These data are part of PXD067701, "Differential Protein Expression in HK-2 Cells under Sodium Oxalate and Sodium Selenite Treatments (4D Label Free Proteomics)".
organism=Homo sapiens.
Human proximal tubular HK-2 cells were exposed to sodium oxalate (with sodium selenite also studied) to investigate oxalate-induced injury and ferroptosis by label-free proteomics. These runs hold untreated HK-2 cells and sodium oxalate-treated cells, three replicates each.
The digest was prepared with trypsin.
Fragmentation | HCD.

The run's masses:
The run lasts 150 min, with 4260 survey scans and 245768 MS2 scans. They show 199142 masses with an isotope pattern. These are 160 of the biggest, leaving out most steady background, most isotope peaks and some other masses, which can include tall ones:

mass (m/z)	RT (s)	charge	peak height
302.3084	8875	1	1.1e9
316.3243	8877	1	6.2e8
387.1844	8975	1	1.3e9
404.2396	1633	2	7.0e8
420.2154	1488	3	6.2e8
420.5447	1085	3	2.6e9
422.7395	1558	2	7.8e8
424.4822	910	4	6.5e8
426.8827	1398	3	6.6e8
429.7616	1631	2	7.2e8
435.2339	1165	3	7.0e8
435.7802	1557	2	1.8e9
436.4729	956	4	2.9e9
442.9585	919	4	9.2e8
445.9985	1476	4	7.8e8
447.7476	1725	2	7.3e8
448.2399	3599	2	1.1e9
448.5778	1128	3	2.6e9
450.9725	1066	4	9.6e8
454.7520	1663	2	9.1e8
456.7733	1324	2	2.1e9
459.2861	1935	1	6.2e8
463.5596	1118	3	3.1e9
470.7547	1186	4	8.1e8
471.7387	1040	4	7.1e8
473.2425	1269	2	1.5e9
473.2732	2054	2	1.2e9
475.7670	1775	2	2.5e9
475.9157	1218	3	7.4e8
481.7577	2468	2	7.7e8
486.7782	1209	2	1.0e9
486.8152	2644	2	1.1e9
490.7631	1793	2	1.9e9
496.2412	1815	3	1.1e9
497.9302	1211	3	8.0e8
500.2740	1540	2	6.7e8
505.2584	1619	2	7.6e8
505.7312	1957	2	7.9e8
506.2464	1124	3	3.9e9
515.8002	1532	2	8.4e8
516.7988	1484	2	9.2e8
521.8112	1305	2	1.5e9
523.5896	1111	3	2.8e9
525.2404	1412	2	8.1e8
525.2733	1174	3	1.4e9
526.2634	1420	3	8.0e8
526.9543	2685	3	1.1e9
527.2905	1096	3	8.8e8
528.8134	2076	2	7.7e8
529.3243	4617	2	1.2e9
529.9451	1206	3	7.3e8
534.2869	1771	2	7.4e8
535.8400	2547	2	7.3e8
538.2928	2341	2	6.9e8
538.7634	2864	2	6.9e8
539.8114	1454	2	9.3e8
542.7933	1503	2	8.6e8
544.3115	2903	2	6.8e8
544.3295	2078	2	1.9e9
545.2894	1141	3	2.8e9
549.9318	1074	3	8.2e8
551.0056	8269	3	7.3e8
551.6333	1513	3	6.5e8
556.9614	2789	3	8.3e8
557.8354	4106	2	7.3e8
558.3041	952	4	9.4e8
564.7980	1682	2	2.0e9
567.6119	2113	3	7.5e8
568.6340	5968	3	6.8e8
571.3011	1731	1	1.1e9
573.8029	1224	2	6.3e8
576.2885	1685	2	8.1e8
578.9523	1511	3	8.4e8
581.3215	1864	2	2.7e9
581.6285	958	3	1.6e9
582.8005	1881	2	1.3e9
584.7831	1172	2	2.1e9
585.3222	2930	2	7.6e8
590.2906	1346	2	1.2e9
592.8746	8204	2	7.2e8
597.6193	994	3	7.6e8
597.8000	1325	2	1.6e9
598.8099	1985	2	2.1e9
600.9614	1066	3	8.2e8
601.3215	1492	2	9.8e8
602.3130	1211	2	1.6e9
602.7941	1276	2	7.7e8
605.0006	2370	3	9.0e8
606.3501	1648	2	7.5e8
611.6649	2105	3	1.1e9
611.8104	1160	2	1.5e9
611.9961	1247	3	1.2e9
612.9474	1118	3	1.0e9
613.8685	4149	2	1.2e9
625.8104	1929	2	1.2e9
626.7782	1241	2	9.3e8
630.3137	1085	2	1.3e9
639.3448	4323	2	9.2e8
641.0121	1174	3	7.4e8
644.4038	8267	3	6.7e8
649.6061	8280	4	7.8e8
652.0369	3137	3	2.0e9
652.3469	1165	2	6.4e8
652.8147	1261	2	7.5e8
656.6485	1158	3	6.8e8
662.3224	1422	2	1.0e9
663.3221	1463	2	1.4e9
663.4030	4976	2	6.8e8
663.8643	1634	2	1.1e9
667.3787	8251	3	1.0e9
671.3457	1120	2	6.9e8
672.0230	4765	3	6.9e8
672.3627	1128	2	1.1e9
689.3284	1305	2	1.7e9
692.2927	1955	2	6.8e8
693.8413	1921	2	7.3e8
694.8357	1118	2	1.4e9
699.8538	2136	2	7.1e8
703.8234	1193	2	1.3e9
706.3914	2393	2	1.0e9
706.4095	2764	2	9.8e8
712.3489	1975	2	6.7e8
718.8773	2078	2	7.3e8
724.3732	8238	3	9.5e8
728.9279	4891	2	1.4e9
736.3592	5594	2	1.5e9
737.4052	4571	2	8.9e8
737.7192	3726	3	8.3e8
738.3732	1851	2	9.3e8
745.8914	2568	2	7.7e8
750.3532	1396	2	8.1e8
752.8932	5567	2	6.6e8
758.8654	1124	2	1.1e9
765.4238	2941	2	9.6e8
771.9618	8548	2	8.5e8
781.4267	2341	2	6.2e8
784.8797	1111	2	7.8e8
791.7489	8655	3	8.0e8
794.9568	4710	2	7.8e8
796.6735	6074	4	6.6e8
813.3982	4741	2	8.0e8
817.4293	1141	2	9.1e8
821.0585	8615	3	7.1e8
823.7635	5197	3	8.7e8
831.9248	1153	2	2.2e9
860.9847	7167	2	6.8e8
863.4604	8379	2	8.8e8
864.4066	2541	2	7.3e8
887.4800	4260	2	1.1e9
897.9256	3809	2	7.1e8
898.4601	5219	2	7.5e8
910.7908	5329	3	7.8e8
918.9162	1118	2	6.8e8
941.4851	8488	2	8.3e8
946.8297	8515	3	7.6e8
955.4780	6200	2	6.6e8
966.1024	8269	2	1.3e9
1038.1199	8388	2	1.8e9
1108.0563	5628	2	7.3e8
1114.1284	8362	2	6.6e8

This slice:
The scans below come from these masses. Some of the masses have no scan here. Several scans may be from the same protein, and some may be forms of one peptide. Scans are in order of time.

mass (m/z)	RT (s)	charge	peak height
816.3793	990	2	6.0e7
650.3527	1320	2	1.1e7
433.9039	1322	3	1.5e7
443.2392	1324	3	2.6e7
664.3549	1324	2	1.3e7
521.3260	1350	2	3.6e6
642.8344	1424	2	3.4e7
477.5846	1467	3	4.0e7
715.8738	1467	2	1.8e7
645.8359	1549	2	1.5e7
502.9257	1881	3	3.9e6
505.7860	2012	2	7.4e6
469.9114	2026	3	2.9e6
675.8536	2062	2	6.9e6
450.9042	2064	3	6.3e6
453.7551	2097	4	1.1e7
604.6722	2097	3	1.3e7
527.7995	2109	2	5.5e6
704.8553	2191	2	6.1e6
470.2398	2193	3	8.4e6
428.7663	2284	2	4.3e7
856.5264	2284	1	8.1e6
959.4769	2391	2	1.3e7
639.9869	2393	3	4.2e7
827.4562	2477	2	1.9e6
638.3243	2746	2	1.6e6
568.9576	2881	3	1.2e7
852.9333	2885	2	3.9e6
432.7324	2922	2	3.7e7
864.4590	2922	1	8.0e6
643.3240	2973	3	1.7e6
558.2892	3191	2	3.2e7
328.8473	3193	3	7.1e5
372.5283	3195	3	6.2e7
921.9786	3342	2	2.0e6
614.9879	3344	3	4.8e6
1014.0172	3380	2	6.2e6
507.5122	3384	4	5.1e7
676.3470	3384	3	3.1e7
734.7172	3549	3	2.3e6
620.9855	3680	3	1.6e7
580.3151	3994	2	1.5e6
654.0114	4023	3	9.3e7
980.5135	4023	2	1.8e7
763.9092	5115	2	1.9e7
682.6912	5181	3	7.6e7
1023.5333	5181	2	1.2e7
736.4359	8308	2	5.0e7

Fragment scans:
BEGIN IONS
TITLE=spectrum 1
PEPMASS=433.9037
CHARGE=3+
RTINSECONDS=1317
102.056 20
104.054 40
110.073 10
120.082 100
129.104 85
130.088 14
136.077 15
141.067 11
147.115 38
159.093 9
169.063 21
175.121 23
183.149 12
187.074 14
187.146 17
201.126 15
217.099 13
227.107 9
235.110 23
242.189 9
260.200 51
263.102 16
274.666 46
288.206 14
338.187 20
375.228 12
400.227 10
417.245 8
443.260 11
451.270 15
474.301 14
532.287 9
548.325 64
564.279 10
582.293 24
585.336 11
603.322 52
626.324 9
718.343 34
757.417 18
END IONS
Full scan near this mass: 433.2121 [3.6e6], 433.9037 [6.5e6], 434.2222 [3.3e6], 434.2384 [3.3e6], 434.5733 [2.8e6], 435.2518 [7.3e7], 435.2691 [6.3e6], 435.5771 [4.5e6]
Ion assignments:
- a1, 102.056
- y1-H2O, 129.104
- y1-NH3, 130.088
- y1, 147.115
- b2-H2O, 169.063
- b2, 187.074
- y2-H2O, 242.189
- y2, 260.200
- y3, 375.228
- y8++, 443.260
- y4, 474.301
- b6-H2O, 582.293
- y5-H2O, 585.336
- y7, 757.417
Candidates:
1. EGDLKGPEVDIK (50%)
2. EGDLKGPEVDLK (50%)
The sequence fits with Ile and with Leu.
From: Neuroblast differentiation-associated protein AHNAK (AHNAK, Q09666)

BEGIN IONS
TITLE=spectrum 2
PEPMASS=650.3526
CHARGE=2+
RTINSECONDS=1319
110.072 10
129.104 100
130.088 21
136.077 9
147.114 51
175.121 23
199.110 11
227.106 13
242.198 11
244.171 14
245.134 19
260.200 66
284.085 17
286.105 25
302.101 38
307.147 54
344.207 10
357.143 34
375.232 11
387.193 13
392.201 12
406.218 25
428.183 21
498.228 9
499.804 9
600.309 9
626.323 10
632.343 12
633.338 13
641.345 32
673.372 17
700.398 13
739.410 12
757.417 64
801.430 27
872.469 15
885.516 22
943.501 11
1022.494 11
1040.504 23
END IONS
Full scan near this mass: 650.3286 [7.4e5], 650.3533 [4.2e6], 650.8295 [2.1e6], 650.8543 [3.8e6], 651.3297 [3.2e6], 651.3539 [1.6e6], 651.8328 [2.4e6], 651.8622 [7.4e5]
Ion assignments:
- y1-H2O, 129.104
- y1-NH3, 130.088
- y1, 147.114
- int PE-CO, 199.110
- int PE, 227.106
- y2, 260.200
- b3, 302.101
- y3, 375.232
- y9++, 499.804
- b6, 600.309
- p-H2O++, 641.345
- y6, 700.398
- y7-H2O, 739.410
- y7, 757.417
- y8, 885.516
- b10-H2O, 1022.494
- b10, 1040.504
Candidates:
1. EGDLKGPEVDIK (50%)
2. EGDLKGPEVDLK (50%)
The sequence fits with Ile and with Leu.
From: Neuroblast differentiation-associated protein AHNAK (AHNAK, Q09666)

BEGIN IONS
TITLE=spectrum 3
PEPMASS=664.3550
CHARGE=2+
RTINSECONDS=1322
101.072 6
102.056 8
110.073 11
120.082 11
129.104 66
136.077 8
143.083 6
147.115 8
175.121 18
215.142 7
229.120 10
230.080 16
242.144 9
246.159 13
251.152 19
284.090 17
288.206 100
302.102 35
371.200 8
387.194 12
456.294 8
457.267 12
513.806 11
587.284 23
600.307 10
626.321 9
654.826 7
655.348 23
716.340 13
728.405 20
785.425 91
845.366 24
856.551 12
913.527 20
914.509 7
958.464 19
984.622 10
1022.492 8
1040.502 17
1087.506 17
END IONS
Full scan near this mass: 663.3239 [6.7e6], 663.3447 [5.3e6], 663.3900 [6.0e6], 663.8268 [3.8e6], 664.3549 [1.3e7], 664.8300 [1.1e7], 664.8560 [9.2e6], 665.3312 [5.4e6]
Ion assignments:
- a1, 102.056
- y1, 175.121
- int DL, 229.120
- b3-H2O, 284.090
- y2, 288.206
- b3, 302.102
- y8++, 457.267
- y9++, 513.806
- b6, 600.307
- p-H2O++, 655.348
- y6, 728.405
- y7, 785.425
- y8, 913.527
- b10-H2O, 1022.492
- b10, 1040.502
Candidates:
1. EGDLKGPEVDIR (99%)
From: Neuroblast differentiation-associated protein AHNAK (AHNAK, Q09666)

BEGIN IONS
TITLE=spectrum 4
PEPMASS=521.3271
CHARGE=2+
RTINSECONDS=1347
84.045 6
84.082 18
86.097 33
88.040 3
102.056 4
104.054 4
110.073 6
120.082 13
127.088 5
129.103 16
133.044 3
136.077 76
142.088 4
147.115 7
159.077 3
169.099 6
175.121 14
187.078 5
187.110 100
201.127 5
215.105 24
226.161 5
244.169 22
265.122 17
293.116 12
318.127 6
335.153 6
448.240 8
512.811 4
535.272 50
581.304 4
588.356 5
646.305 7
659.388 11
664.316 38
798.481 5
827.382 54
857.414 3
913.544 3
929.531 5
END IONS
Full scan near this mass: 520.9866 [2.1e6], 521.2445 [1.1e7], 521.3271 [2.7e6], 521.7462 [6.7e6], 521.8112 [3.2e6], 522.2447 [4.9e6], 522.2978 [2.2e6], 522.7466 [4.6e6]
Ion assignments:
- Imm-K-NH3, 84.082
- Imm-L/I, 86.097
- Imm-D, 88.040
- y1-H2O, 129.103
- y1, 147.115
- b2-NH3, 169.099
- y2, 244.169
- p-NH3++, 512.811
- b8, 798.481
- y9, 913.544
Candidates:
1. KGDVVVSLPK (30%)
2. other (70%)
From: Neuroblast differentiation-associated protein AHNAK (AHNAK, Q09666), if the peptide is right

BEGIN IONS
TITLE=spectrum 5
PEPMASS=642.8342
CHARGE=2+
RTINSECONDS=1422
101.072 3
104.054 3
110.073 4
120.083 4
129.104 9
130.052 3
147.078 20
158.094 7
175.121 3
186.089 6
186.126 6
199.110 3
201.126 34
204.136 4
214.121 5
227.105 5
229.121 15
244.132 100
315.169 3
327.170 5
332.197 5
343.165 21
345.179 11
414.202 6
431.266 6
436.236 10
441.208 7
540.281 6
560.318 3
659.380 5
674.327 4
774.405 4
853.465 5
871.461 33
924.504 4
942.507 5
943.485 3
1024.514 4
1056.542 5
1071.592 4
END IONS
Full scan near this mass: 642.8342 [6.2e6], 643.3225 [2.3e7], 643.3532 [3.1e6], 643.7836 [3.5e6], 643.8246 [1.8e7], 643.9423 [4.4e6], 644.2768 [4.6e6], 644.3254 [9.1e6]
Ion assignments:
- Imm-Q, 101.072
- y1-H2O, 129.104
- y2-H2O, 186.126
- a2, 201.126
- y2, 204.136
- b2, 229.121
- a3, 315.169
- y3, 332.197
- b3, 343.165
- b4, 414.202
- y4, 431.266
- y8++, 436.236
- y6, 659.380
- y7, 774.405
- y8, 871.461
- y9, 942.507
- y10, 1056.542
Candidates:
1. DINAPDVEVQGK (99%)
From: Neuroblast differentiation-associated protein AHNAK (AHNAK, Q09666)

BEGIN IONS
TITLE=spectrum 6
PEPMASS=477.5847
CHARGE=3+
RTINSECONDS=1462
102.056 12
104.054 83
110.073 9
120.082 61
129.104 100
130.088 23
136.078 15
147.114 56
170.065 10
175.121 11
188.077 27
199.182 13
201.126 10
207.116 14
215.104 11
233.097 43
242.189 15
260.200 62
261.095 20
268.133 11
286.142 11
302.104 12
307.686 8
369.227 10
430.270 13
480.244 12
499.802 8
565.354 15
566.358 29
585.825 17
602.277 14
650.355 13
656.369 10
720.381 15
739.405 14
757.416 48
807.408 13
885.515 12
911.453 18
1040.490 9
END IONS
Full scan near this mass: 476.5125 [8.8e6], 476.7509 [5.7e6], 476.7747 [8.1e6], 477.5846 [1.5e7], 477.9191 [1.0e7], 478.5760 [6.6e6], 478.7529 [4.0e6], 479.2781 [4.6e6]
Ion assignments:
- Imm-E, 102.056
- Imm-M, 104.054
- y1-H2O, 129.104
- y1-NH3, 130.088
- y1, 147.114
- int VD, 215.104
- a2, 233.097
- y2-H2O, 242.189
- y2, 260.200
- b2, 261.095
- int GDL, 286.142
- int EGD, 302.104
- y9++, 499.802
- y11++, 585.825
- y12++, 650.355
- y7-H2O, 739.405
- y7, 757.416
- y8, 885.515
Candidates:
1. MEGDLKGPEVDIK (99%)
From: Neuroblast differentiation-associated protein AHNAK (AHNAK, Q09666)

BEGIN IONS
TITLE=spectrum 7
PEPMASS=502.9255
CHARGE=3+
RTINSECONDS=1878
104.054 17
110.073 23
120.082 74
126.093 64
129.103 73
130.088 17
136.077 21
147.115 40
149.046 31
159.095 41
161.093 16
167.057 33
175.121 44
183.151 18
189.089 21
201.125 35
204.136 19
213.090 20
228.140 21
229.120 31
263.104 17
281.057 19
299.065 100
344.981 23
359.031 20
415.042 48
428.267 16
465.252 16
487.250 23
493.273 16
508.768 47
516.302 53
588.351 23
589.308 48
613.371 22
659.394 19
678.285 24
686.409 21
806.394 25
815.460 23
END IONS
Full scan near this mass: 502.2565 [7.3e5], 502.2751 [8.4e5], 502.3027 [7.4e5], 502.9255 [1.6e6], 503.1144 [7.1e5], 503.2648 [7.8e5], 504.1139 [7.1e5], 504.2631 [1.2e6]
Ion assignments:
- Imm-H, 110.073
- y1-H2O, 129.103
- y1-NH3, 130.088
- y1, 147.115
- a2, 201.125
- y2, 204.136
- b2, 229.120
- y5, 487.250
Candidates:
1. IDTPDIDIHGPEGK (60%)
2. other (40%)
From: Neuroblast differentiation-associated protein AHNAK (AHNAK, Q09666), if the peptide is right

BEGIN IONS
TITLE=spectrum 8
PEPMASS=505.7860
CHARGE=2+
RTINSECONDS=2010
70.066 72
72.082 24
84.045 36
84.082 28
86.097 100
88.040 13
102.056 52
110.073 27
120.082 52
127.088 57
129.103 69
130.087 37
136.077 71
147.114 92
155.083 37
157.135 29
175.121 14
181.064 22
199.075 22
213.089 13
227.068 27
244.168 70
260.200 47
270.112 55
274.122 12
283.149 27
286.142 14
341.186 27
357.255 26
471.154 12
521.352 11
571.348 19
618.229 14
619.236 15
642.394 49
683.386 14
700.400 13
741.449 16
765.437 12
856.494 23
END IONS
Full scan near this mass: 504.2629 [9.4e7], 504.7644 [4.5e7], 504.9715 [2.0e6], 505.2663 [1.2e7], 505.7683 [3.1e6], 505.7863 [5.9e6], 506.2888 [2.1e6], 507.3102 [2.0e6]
Ion assignments:
- Imm-P, 70.066
- Imm-V, 72.082
- Imm-K-NH3, 84.082
- Imm-L/I, 86.097
- Imm-D, 88.040
- a2, 127.088
- y1-H2O, 129.103
- y1-NH3, 130.087
- y1, 147.114
- b2, 155.083
- int PD, 213.089
- y2, 244.168
- b3, 270.112
- int DVA, 286.142
- y3, 357.255
- y5, 571.348
- y6, 642.394
- y7, 741.449
- y8, 856.494
Candidates:
1. GPDVAVDLPK (99%)
From: Neuroblast differentiation-associated protein AHNAK (AHNAK, Q09666)

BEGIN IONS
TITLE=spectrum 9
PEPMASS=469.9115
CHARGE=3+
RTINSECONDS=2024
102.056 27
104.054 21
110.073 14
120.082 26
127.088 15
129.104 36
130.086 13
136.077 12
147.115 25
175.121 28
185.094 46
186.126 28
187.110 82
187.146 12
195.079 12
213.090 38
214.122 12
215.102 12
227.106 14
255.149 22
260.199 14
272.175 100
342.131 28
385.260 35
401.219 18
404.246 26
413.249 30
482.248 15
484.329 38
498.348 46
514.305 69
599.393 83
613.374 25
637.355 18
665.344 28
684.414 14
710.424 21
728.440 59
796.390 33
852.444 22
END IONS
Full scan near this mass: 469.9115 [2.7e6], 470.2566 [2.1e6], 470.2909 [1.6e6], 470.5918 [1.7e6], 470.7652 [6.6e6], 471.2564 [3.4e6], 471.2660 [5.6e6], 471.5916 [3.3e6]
Ion assignments:
- Imm-H, 110.073
- y1-H2O, 129.104
- y1-NH3, 130.086
- y1, 147.115
- a2, 187.110
- b2, 215.102
- y2, 260.199
- y7, 852.444
Candidates:
1. DVNVQGPDWHLK (65%)
2. other (35%)
From: Neuroblast differentiation-associated protein AHNAK (AHNAK, Q09666), if the peptide is right

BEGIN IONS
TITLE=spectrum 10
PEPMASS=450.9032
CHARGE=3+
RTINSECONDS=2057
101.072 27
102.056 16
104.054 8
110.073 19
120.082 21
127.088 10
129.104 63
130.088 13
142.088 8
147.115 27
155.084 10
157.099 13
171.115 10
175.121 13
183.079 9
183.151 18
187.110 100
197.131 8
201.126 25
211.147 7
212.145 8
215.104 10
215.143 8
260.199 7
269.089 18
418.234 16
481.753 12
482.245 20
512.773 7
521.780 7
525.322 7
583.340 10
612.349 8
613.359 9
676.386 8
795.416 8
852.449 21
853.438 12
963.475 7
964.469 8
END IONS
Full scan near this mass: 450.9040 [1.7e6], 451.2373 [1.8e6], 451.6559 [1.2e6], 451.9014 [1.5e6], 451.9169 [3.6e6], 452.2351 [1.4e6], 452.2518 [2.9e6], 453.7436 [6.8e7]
Ion assignments:
- Imm-Q, 101.072
- Imm-H, 110.073
- y1-H2O, 129.104
- y1-NH3, 130.088
- y1, 147.115
- a2, 187.110
- b2, 215.104
- y2, 260.199
- y8-H2O++, 481.753
- y8-NH3++, 482.245
- y4, 583.340
- y6, 795.416
- y7, 852.449
- y8-NH3, 963.475
- y8-NH3 isotope, 964.469
Candidates:
1. DVGVQGPDWHLK (99%)
From: Neuroblast differentiation-associated protein AHNAK (AHNAK, Q09666)

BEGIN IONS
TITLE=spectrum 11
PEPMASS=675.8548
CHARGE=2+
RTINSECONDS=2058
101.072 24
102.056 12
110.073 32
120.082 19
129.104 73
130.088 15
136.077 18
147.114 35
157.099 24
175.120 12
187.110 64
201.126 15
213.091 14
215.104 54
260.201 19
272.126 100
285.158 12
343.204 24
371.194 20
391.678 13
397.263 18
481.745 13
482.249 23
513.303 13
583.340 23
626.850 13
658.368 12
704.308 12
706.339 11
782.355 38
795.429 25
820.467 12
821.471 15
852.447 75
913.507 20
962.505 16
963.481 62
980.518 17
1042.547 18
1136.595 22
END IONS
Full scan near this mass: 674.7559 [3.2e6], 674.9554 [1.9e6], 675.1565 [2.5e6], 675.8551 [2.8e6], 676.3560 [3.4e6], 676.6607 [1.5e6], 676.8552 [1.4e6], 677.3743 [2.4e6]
Same neutral mass as scan 10, at another charge and at about the same time. The peaks in common include scan 10's b2, y1, y2, y4, y6 and y7.
Ion assignments:
- Imm-Q, 101.072
- Imm-H, 110.073
- y1-H2O, 129.104
- y1-NH3, 130.088
- y1, 147.114
- int VG, 157.099
- a2, 187.110
- int PD, 213.091
- b2, 215.104
- y2, 260.201
- b3, 272.126
- int GVQ, 285.158
- b4, 371.194
- y3, 397.263
- y8-H2O++, 481.745
- y8-NH3++, 482.249
- y4, 583.340
- y6, 795.429
- y7, 852.447
- y8-H2O, 962.505
- y8-NH3, 963.481
- y8, 980.518
- y10, 1136.595
Candidates:
1. DVGVQGPDWHLK (99%)
From: Neuroblast differentiation-associated protein AHNAK (AHNAK, Q09666)

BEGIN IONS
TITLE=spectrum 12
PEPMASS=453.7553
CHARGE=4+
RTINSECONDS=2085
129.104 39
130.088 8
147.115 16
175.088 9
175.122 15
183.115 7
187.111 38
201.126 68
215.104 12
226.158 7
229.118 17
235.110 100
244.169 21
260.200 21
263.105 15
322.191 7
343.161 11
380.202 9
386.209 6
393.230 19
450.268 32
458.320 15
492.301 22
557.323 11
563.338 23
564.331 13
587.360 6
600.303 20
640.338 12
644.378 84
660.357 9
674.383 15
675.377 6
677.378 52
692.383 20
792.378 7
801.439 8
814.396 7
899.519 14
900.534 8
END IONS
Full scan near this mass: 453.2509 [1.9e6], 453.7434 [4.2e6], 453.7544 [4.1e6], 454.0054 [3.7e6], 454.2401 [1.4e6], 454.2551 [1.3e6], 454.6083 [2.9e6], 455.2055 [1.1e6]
Ion assignments:
- y1-H2O, 129.104
- y1-NH3, 130.088
- y1, 147.115
- b2-NH3, 183.115
- y2, 260.200
- b11+++, 380.202
- b4, 386.209
- y7-NH3++, 393.230
- y8++, 450.268
- y10++, 557.323
- b6, 600.303
- int PKLEGD, 640.338
- y6, 674.383
- b8, 814.396
- y8, 899.519
Candidates:
1. AKGEVDVDVPKLEGDLK (90%)
From: Neuroblast differentiation-associated protein AHNAK (AHNAK, Q09666)

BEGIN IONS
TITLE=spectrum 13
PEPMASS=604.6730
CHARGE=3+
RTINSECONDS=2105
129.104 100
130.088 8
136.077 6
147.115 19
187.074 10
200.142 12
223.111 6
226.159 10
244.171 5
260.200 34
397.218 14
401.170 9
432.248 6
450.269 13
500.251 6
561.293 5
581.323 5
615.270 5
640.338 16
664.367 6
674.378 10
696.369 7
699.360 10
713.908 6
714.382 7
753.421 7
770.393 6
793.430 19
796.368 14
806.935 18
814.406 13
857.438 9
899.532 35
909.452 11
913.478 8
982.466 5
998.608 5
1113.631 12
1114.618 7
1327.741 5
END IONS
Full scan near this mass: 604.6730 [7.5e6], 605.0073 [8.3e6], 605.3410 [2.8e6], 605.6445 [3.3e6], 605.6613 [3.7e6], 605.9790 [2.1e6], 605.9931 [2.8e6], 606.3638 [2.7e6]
The same neutral mass as scan 12, in a different charge state and at about the same time. Shared peaks include scan 12's b8, y1, y2, y6, y8 and y8++.
Ion assignments:
- y1-H2O, 129.104
- y1-NH3, 130.088
- y1, 147.115
- int GE, 187.074
- b2, 200.142
- int PK, 226.159
- y2, 260.200
- int GEVD, 401.170
- y4, 432.248
- y8++, 450.269
- y5, 561.293
- int PKLEGD, 640.338
- y12++, 664.367
- y6, 674.378
- y13++, 713.908
- y15++, 806.935
- b8, 814.406
- y8, 899.532
- b9, 913.478
- y9, 998.608
- y10, 1113.631
- y12, 1327.741
Candidates:
1. AKGEVDVDVPKLEGDLK (99%)
From: Neuroblast differentiation-associated protein AHNAK (AHNAK, Q09666)

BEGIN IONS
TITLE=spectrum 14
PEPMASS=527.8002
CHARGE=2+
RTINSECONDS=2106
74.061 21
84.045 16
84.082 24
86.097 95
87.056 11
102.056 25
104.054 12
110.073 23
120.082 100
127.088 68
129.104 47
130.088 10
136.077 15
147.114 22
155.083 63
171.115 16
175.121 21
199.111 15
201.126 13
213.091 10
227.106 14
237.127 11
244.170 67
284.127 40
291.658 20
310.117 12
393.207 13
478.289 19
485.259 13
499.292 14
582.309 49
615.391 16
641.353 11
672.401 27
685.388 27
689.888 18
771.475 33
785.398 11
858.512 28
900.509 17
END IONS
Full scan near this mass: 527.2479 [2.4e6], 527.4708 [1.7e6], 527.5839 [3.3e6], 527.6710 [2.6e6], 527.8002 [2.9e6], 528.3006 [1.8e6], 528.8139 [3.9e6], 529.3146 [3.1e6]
Ion assignments:
- Imm-T, 74.061
- Imm-E-H2O, 84.045
- Imm-K-NH3, 84.082
- Imm-L/I, 86.097
- Imm-E, 102.056
- a2, 127.088
- y1-H2O, 129.104
- y1-NH3, 130.088
- y1, 147.114
- b2, 155.083
- int PE-CO, 199.111
- int VT, 201.126
- int PE, 227.106
- y2, 244.170
- b3, 284.127
- y9++, 499.292
- y6, 672.401
- y7, 771.475
- y8, 900.509
Candidates:
1. GPEVDVTLPK (99%)
From: Neuroblast differentiation-associated protein AHNAK (AHNAK, Q09666)

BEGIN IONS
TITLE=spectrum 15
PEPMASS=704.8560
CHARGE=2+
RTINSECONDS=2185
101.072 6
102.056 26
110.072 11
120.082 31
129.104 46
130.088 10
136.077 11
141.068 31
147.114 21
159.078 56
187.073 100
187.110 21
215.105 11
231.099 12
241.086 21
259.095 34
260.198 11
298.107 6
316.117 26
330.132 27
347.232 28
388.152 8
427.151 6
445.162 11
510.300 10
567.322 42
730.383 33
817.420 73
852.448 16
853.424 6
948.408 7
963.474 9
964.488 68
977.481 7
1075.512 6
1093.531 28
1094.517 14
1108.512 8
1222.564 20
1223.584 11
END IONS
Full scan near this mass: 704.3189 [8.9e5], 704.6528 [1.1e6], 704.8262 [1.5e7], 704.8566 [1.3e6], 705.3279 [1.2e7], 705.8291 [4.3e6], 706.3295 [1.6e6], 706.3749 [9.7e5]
Ion assignments:
- Imm-Q, 101.072
- Imm-H, 110.072
- y1-H2O, 129.104
- y1-NH3, 130.088
- y1, 147.114
- a2, 187.110
- b2, 215.105
- y2, 260.198
- b3, 330.132
- y7, 852.448
- y8-NH3, 963.474
Candidates:
1. DVDVQGPDWHLK (85%)
2. other (15%)
From: Neuroblast differentiation-associated protein AHNAK (AHNAK, Q09666)

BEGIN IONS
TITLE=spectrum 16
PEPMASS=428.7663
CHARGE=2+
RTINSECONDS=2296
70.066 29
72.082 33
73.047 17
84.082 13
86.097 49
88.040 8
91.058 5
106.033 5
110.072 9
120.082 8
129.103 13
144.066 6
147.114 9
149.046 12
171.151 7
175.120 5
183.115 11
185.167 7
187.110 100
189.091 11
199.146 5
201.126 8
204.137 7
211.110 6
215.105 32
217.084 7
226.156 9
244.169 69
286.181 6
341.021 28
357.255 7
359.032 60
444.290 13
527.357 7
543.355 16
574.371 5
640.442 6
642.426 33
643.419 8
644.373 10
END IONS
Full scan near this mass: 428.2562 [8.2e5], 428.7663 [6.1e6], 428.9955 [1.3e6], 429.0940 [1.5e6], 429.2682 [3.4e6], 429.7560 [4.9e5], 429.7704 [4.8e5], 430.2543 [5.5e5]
Ion assignments:
- Imm-P, 70.066
- Imm-V, 72.082
- Imm-K-NH3, 84.082
- Imm-L/I, 86.097
- a1, 88.040
- y1-H2O, 129.103
- y1, 147.114
- int VV-CO, 171.151
- int SL-H2O, 183.115
- a2, 187.110
- int VV, 199.146
- int SL, 201.126
- b2, 215.105
- y2-H2O, 226.156
- y2, 244.169
- a3, 286.181
- y3, 357.255
- y4, 444.290
- y5, 543.355
- y6, 642.426
Candidates:
1. DVVVSLPK (99%)
From: Neuroblast differentiation-associated protein AHNAK (AHNAK, Q09666)

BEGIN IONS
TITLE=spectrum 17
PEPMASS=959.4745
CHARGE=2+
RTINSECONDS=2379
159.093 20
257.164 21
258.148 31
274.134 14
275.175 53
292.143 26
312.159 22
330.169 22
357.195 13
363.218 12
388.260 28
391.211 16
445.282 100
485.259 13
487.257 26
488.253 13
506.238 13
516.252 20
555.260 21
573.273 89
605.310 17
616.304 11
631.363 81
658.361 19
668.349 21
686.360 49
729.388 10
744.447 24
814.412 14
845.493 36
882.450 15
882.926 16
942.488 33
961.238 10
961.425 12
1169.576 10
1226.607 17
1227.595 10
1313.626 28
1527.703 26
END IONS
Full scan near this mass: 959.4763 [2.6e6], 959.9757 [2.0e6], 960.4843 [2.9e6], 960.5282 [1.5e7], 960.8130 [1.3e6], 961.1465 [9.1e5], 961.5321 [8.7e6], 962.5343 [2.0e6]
Ion assignments:
- b3-H2O, 274.134
- b3, 292.143
- a4, 363.218
- b4, 391.211
- y5, 487.257
- b5, 506.238
- b6, 605.310
- y6, 616.304
- y7, 729.388
- y17++, 882.450
- b10, 961.425
- y11, 1169.576
- y12, 1226.607
- y13, 1313.626
- y15, 1527.703
Candidates:
1. GPHVDVSGPDIDIEGPEGK (99%)
From: Neuroblast differentiation-associated protein AHNAK (AHNAK, Q09666)

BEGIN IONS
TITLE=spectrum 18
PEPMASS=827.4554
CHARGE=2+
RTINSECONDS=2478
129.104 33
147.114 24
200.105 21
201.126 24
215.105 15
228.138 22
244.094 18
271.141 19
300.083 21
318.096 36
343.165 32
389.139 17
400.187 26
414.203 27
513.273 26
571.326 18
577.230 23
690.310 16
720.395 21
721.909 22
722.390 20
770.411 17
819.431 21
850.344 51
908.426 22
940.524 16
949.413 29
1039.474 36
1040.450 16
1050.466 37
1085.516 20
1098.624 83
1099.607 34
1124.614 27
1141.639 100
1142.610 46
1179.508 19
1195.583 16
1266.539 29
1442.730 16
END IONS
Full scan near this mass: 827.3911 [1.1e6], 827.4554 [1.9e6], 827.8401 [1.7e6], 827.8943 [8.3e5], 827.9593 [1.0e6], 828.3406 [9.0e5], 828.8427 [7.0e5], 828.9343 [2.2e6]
Ion assignments: no assignments
Candidates: unknown

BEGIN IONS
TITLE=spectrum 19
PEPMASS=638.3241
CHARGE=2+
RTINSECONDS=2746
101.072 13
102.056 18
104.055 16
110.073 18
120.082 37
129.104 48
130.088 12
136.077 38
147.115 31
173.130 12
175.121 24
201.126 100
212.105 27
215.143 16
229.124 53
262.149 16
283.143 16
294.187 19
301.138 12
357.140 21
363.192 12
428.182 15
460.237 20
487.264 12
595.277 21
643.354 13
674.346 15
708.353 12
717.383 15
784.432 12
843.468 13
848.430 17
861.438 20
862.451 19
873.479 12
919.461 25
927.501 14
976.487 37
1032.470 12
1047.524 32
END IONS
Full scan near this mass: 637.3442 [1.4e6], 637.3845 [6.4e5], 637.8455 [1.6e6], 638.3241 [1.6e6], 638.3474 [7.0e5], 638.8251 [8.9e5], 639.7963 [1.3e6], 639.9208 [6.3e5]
Ion assignments:
- Imm-E, 102.056
- Imm-F, 120.082
- y1-H2O, 129.104
- y1-NH3, 130.088
- y1, 147.115
- a2, 201.126
- b2, 229.124
- y2, 294.187
- y8++, 460.237
- y5, 595.277
- y6, 708.353
- y8, 919.461
- y9, 976.487
- y10, 1047.524
Candidates:
1. DIAGPNLEGDFK (99%)
From: Neuroblast differentiation-associated protein AHNAK (AHNAK, Q09666)

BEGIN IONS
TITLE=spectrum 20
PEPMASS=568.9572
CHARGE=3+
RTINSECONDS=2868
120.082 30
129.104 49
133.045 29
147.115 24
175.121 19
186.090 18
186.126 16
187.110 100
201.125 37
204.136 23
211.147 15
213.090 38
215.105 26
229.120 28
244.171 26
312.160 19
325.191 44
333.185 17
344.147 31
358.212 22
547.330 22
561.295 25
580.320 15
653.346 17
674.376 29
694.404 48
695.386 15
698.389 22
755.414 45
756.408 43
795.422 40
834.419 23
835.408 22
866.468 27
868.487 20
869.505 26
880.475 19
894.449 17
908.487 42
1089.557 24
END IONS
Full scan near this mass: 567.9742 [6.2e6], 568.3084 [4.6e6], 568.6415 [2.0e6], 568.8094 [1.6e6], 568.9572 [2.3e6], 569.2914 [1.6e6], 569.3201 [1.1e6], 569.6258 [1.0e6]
Ion assignments:
- y1-H2O, 129.104
- y1, 147.115
- a2, 187.110
- b2, 215.105
- int PDV, 312.160
- y11++, 653.346
- y6, 795.422
- y7, 866.468
Candidates:
1. DVNAPDVQAPDWHLK (90%)
From: Neuroblast differentiation-associated protein AHNAK (AHNAK, Q09666)

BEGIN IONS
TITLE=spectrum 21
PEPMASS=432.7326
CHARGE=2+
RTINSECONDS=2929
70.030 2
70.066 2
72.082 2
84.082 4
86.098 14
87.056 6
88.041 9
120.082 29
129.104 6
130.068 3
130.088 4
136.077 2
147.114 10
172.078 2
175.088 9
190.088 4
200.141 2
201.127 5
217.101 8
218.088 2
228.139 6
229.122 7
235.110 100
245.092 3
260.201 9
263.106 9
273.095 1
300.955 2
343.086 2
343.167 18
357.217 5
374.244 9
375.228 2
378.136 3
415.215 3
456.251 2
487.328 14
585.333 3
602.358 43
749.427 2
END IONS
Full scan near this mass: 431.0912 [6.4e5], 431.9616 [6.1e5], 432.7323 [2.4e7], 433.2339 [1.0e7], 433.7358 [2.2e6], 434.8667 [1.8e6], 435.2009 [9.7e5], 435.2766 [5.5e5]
Ion assignments:
- Imm-K-NH3, 84.082
- Imm-L/I, 86.098
- Imm-N, 87.056
- a1, 88.041
- Imm-F, 120.082
- y1-H2O, 129.104
- y1-NH3, 130.088
- y1, 147.114
- int LN-CO, 200.141
- int DL-CO, 201.127
- int LN, 228.139
- int DL, 229.122
- a2, 235.110
- b2-H2O, 245.092
- y2, 260.201
- b2, 263.106
- int DLN, 343.167
- y3-NH3, 357.217
- y3, 374.244
- b3, 378.136
- int DLNL, 456.251
- y4, 487.328
- y5-NH3, 585.333
- y5, 602.358
- y6, 749.427
Candidates:
1. DFDLNLK (99%)
From: Neuroblast differentiation-associated protein AHNAK (AHNAK, Q09666)

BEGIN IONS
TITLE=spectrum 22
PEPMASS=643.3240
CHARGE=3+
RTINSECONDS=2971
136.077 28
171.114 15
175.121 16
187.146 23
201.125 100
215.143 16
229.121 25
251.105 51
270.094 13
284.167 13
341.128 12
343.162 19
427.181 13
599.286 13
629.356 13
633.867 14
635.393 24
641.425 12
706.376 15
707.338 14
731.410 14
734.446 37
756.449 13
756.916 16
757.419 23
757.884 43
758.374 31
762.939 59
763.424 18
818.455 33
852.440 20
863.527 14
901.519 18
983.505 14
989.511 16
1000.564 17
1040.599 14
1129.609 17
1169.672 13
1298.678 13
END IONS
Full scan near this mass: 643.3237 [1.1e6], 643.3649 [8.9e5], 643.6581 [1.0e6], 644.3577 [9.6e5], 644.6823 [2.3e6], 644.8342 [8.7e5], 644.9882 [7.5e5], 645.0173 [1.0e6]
Ion assignments:
- a2, 201.125
- b2, 229.121
- b3, 343.162
- b7-H2O, 707.338
- y13++, 757.884
- y7, 852.440
- y8, 989.511
Candidates:
1. DINAPDVDVHGPDWHLK (85%)
2. other (15%)
From: Neuroblast differentiation-associated protein AHNAK (AHNAK, Q09666)

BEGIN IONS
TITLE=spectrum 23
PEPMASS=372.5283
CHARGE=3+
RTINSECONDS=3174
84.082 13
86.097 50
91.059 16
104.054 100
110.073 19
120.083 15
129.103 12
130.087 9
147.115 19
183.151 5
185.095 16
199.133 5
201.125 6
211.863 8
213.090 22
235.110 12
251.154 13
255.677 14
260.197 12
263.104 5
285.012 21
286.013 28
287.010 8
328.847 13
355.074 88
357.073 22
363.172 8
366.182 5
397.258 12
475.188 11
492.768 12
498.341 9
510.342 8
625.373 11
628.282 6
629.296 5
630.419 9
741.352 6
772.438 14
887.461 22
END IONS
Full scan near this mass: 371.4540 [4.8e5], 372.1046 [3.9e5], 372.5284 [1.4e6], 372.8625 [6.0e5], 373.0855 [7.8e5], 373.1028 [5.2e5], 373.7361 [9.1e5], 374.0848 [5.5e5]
Ion assignments:
- Imm-K-NH3, 84.082
- Imm-L/I, 86.097
- Imm-M, 104.054
- Imm-H, 110.073
- Imm-F, 120.083
- y1-H2O, 129.103
- y1-NH3, 130.087
- y1, 147.115
- int PD-CO, 185.095
- y3++, 199.133
- int PD, 213.090
- int DF-CO, 235.110
- int LH, 251.154
- y4++, 255.677
- y2, 260.197
- int DF, 263.104
- y8+++, 328.847
- int DLH, 366.182
- y3, 397.258
- int PDFD, 475.188
- y8++, 492.768
- y4, 510.342
- y5, 625.373
- y6, 772.438
- y7, 887.461
Candidates:
1. MPDFDLHLK (99%)
From: Neuroblast differentiation-associated protein AHNAK (AHNAK, Q09666)

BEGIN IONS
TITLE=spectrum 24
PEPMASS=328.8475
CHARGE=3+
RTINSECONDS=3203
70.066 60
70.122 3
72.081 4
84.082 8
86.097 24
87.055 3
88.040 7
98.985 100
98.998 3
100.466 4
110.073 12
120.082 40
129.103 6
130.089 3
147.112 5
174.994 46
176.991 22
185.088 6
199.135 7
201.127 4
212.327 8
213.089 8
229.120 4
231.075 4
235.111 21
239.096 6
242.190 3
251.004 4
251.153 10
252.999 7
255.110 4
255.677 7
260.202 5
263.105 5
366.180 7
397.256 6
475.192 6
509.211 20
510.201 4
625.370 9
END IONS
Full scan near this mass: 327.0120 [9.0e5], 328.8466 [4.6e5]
Compared with scan 23, the neutral mass is about 131.04 Da lighter. Recurring here: scan 23's y1, y2, y3, y3++, y4++ and y5.
Ion assignments:
- Imm-P, 70.066
- Imm-K-NH3, 84.082
- Imm-L/I, 86.097
- Imm-D, 88.040
- Imm-H, 110.073
- Imm-F, 120.082
- y1-H2O, 129.103
- y1-NH3, 130.089
- y1, 147.112
- y3++, 199.135
- b2, 213.089
- y2-H2O, 242.190
- y4++, 255.677
- y2, 260.202
- int DLH, 366.180
- y3, 397.256
- b4, 475.192
- y5, 625.370
Candidates:
1. PDFDLHLK (90%)
From: Neuroblast differentiation-associated protein AHNAK (AHNAK, Q09666)

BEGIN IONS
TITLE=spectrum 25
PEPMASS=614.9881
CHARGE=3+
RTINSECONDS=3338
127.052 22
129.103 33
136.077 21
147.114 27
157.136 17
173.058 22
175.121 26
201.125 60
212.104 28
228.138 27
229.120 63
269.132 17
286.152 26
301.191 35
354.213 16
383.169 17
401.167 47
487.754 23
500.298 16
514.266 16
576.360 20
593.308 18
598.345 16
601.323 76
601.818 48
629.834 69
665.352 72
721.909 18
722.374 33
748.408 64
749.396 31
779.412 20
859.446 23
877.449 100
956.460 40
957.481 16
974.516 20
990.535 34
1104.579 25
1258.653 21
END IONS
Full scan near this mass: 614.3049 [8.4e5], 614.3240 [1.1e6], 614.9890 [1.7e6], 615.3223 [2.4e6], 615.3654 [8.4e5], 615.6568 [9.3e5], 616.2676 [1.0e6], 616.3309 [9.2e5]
Ion assignments:
- y1-H2O, 129.103
- y1, 147.114
- b2, 173.058
- int DL-CO, 201.125
- int PN, 212.104
- int NL, 228.138
- int DL, 229.120
- y3, 301.191
- b4, 401.167
- b5, 514.266
- y5, 576.360
- y11++, 601.323
- y12++, 629.834
- y13++, 665.352
- y7, 748.408
- y15++, 779.412
- y8-H2O, 859.446
- y8, 877.449
- y9, 990.535
- y10, 1104.579
- y12, 1258.653
Candidates:
1. GDLDIAGPNLEGDFKGPK (99%)
From: Neuroblast differentiation-associated protein AHNAK (AHNAK, Q09666)

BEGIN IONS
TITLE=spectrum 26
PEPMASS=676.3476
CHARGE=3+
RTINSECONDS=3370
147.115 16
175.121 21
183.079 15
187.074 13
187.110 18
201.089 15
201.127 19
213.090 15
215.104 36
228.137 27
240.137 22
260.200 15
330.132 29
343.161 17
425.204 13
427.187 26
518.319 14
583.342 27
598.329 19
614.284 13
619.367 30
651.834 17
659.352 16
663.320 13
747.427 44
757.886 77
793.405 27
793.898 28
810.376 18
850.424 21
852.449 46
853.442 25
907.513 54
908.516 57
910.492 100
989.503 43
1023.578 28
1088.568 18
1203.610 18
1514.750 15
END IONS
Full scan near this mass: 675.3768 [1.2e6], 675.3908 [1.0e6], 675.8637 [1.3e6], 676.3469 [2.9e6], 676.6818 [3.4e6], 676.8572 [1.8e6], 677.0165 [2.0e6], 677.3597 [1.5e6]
Relative to scan 22, the neutral mass is about 99.07 Da heavier. Shared peaks include that scan's y7, y8 and y13++.
Ion assignments:
- y1, 147.115
- a2, 187.110
- b2, 215.104
- y2, 260.200
- int DVD, 330.132
- b4-NH3, 425.204
- int PDVD, 427.187
- y4, 583.342
- y11++, 651.834
- int PDVDVH, 663.320
- y13++, 757.886
- y14++, 793.405
- y15++, 850.424
- y7, 852.449
- y8, 989.503
- y9, 1088.568
- y10, 1203.610
- y13, 1514.750
Candidates:
1. VDINAPDVDVHGPDWHLK (99%)
From: Neuroblast differentiation-associated protein AHNAK (AHNAK, Q09666)

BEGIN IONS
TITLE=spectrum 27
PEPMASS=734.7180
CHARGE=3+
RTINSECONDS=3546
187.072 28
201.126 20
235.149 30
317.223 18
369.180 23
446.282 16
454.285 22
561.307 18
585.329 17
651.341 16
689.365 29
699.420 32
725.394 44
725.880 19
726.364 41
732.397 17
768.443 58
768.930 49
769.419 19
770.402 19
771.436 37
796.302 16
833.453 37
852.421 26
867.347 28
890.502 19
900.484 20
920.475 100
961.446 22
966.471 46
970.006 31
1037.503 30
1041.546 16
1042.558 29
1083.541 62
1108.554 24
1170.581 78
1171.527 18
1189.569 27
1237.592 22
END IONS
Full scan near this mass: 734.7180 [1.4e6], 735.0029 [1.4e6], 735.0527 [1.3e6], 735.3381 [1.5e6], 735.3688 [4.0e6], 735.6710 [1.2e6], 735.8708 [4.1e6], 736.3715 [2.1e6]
Ion assignments:
- y7, 771.436
- y8, 900.484
- b10, 961.446
- b12-H2O, 1171.527
- b12, 1189.569
Candidates:
1. GPHVDVSGPDIDIEGPEGKLK[Carbamyl] (30%)
2. GPHVDVSGPDIDIEGPEGK[Carbamyl]LK (10%)
3. other (60%)
The fragments leave the site open.
From: Neuroblast differentiation-associated protein AHNAK (AHNAK, Q09666), if the peptide is right

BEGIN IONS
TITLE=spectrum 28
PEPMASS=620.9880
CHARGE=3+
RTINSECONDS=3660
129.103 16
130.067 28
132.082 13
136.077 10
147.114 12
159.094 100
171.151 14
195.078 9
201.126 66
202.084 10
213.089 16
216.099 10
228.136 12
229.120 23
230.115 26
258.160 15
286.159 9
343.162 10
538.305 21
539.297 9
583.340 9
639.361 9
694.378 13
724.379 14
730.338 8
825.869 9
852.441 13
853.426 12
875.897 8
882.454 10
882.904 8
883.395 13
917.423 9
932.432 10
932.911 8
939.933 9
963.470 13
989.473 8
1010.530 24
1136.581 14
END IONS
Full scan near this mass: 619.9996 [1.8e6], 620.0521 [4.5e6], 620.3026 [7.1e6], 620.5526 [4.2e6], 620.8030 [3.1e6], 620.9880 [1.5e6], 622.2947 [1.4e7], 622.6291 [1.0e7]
Against scan 11, this peptide measures about 510.25 Da heavier. The peaks in common include scan 11's y1, y4, y7 and y10.
Ion assignments:
- y1-H2O, 129.103
- y1, 147.114
- Imm-W, 159.094
- a2, 201.126
- int PD, 213.089
- int IN, 228.136
- b2, 229.120
- b3, 343.162
- y4, 583.340
- y13++, 724.379
- y7, 852.441
- y8-NH3, 963.470
- y10, 1136.581
Candidates:
1. DINAPDVGVQGPDWHLK (90%)
From: Neuroblast differentiation-associated protein AHNAK (AHNAK, Q09666)

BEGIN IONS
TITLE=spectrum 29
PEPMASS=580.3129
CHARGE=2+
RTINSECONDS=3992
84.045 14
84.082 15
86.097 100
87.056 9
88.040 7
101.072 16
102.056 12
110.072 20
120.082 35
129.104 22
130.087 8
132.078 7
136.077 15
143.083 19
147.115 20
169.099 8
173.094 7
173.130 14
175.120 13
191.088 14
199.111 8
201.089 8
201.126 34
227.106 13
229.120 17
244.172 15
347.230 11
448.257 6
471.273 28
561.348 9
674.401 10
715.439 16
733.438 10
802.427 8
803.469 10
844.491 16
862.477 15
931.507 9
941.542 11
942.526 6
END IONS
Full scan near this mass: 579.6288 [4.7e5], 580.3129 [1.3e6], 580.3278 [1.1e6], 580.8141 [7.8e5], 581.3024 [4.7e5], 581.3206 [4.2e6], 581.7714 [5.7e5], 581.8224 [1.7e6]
Ion assignments:
- Imm-E-H2O, 84.045
- Imm-K-NH3, 84.082
- Imm-L/I, 86.097
- Imm-N, 87.056
- Imm-D, 88.040
- Imm-E, 102.056
- y1-H2O, 129.104
- y1-NH3, 130.087
- y1, 147.115
- a2, 191.088
- y8++, 471.273
- y6, 715.439
- y7, 844.491
- y8, 941.542
Candidates:
1. SMPEIDLNLK (85%)
2. other (15%)
From: Neuroblast differentiation-associated protein AHNAK (AHNAK, Q09666)

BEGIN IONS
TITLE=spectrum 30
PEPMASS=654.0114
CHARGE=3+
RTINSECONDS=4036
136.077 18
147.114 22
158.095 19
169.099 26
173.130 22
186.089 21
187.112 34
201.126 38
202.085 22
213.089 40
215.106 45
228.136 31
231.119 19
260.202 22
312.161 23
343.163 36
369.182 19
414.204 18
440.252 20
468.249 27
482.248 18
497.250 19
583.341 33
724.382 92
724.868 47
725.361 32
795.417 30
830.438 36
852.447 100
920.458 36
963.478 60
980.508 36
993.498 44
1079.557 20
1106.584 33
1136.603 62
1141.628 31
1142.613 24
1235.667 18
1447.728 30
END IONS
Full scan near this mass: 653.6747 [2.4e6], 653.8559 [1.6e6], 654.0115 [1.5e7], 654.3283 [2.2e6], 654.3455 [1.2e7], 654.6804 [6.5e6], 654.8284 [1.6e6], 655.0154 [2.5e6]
Against scan 28, this peptide measures about 99.07 Da heavier. Shared peaks include scan 28's y1, y4, y7, y10 and y13++.
Ion assignments:
- y1, 147.114
- int NA-CO, 158.095
- int AP, 169.099
- int NA, 186.089
- a2, 187.112
- int PD, 213.089
- b2, 215.106
- int IN, 228.136
- y2, 260.202
- int PDV, 312.161
- int DIN, 343.163
- int PDVG, 369.182
- int DINA, 414.204
- int PDVGV, 468.249
- y8-NH3++, 482.248
- y4, 583.341
- y13++, 724.382
- b7, 725.361
- y6, 795.417
- y7, 852.447
- b10-NH3, 963.478
- b10, 980.508
- y9, 1079.557
- y10, 1136.603
- y11, 1235.667
- y13, 1447.728
Candidates:
1. VDINAPDVGVQGPDWHLK (99%)
From: Neuroblast differentiation-associated protein AHNAK (AHNAK, Q09666)

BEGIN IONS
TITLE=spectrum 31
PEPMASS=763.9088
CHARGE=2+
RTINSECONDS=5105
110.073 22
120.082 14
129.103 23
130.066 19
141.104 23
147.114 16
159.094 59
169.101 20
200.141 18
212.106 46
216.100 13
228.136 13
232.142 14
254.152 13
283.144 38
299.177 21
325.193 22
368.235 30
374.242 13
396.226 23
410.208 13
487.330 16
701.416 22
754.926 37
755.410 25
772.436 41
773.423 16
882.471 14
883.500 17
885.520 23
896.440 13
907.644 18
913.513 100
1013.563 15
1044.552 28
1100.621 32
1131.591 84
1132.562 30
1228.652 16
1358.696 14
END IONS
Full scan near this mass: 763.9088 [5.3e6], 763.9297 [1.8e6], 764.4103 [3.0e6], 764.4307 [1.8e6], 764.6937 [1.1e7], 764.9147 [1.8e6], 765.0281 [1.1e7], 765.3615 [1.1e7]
Ion assignments:
- y1-H2O, 129.103
- a2, 141.104
- y1, 147.114
- b2, 169.101
- b3, 283.144
- int PNI, 325.193
- a4, 368.235
- y3, 374.242
- b4, 396.226
- y4, 487.330
- y6, 701.416
- y8, 913.513
- y9, 1044.552
- y10, 1131.591
- y12, 1358.696
Candidates:
1. APNISMPDVDLNLK (99%)
From: Neuroblast differentiation-associated protein AHNAK (AHNAK, Q09666)
Further peaks fit a co-eluting peptide: QGLQSQIAQVLEGR (2+, m/z 763.93): y2 232.142, b3 299.177, b7 755.410, y7 772.436, y8 885.520, y10 1100.621

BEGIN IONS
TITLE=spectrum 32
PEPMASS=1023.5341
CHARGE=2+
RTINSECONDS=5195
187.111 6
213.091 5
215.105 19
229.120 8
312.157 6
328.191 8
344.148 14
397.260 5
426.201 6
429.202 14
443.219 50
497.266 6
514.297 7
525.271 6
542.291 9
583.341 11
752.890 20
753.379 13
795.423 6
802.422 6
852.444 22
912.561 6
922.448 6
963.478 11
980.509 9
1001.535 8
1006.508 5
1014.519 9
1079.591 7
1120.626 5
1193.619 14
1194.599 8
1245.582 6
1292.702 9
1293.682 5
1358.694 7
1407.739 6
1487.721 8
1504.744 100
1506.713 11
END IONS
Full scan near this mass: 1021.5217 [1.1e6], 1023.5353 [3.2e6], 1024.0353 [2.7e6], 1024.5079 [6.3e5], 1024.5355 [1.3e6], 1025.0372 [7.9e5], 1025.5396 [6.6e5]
Ion assignments:
- a2, 187.111
- int PD, 213.091
- b2, 215.105
- int DI, 229.120
- int DVP, 312.157
- b3, 328.191
- int DID, 344.148
- y3, 397.260
- int PDVN, 426.201
- b4, 443.219
- int PDVNV, 525.271
- b5, 542.291
- y4, 583.341
- y13++, 752.890
- y6, 795.423
- y14++, 802.422
- y7, 852.444
- y8-NH3, 963.478
- y8, 980.509
- p-H2O++, 1014.519
- y10, 1193.619
Candidates:
1. VDIDVPDVNVQGPDWHLK (99%)
From: Neuroblast differentiation-associated protein AHNAK (AHNAK, Q09666)

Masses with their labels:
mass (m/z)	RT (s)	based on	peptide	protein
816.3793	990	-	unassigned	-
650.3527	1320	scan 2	EGDLKGPEVDIK (I or L uncertain)	AHNAK
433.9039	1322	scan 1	EGDLKGPEVDIK (I or L uncertain)	AHNAK
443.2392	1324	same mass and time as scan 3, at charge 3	EGDLKGPEVDIR	AHNAK
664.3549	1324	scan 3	EGDLKGPEVDIR	AHNAK
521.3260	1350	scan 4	KGDVVVSLPK (only a guess)	AHNAK, if the peptide is right
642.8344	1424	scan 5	DINAPDVEVQGK	AHNAK
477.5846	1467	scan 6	MEGDLKGPEVDIK	AHNAK
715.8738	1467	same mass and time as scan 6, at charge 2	MEGDLKGPEVDIK	AHNAK
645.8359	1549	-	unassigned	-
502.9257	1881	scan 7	IDTPDIDIHGPEGK (uncertain)	AHNAK, if the peptide is right
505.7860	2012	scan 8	GPDVAVDLPK	AHNAK
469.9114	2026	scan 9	DVNVQGPDWHLK (uncertain)	AHNAK, if the peptide is right
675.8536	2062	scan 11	DVGVQGPDWHLK	AHNAK
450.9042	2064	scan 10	DVGVQGPDWHLK	AHNAK
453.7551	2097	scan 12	AKGEVDVDVPKLEGDLK	AHNAK
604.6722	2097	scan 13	AKGEVDVDVPKLEGDLK	AHNAK
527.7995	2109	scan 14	GPEVDVTLPK	AHNAK
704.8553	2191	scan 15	DVDVQGPDWHLK	AHNAK
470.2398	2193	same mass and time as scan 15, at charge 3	DVDVQGPDWHLK	AHNAK
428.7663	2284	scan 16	DVVVSLPK	AHNAK
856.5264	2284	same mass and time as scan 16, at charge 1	DVVVSLPK	AHNAK
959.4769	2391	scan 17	GPHVDVSGPDIDIEGPEGK	AHNAK
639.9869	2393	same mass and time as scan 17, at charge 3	GPHVDVSGPDIDIEGPEGK	AHNAK
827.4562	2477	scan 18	unassigned	-
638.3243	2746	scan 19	DIAGPNLEGDFK	AHNAK
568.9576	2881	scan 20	DVNAPDVQAPDWHLK	AHNAK
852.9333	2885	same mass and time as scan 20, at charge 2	DVNAPDVQAPDWHLK	AHNAK
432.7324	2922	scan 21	DFDLNLK	AHNAK
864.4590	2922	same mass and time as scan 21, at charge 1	DFDLNLK	AHNAK
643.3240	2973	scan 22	DINAPDVDVHGPDWHLK	AHNAK
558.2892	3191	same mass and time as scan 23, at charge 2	MPDFDLHLK	AHNAK
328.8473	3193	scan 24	PDFDLHLK	AHNAK
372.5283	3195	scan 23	MPDFDLHLK	AHNAK
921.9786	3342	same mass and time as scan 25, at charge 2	GDLDIAGPNLEGDFKGPK	AHNAK
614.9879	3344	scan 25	GDLDIAGPNLEGDFKGPK	AHNAK
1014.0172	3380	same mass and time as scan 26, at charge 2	VDINAPDVDVHGPDWHLK	AHNAK
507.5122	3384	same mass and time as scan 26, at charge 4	VDINAPDVDVHGPDWHLK	AHNAK
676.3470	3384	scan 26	VDINAPDVDVHGPDWHLK	AHNAK
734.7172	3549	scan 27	GPHVDVSGPDIDIEGPEGKLK[Carbamyl] (only a guess)	AHNAK, if the peptide is right
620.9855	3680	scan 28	DINAPDVGVQGPDWHLK	AHNAK
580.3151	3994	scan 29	SMPEIDLNLK	AHNAK
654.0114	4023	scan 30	VDINAPDVGVQGPDWHLK	AHNAK
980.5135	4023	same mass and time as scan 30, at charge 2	VDINAPDVGVQGPDWHLK	AHNAK
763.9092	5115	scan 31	APNISMPDVDLNLK	AHNAK
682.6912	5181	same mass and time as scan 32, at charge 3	VDIDVPDVNVQGPDWHLK	AHNAK
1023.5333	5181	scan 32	VDIDVPDVNVQGPDWHLK	AHNAK
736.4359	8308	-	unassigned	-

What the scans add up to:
- Scans 1, 2, 3, 5, 6, 8, 10, 11, 12, 13, 14, 15, 16, 17, 19, 20, 21, 22, 23, 24, 25, 26, 28, 29, 30, 31 and 32: 24 peptides of Neuroblast differentiation-associated protein AHNAK (AHNAK, Q09666). These scans cover residues 2400-2435, 2450-2463, 2495-2509, 2581-2589, 2605-2616, 2620-2637, 2876-2893, 2989-3000, 3138-3149, 3294-3303, 3386-3397, 3431-3448, 3491-3500, 3584-3601, 3619-3628, 3675-3681, 3688-3695 and 3770-3782 of its 5890 residues. Scans 4, 7, 9 and 27 may belong here too.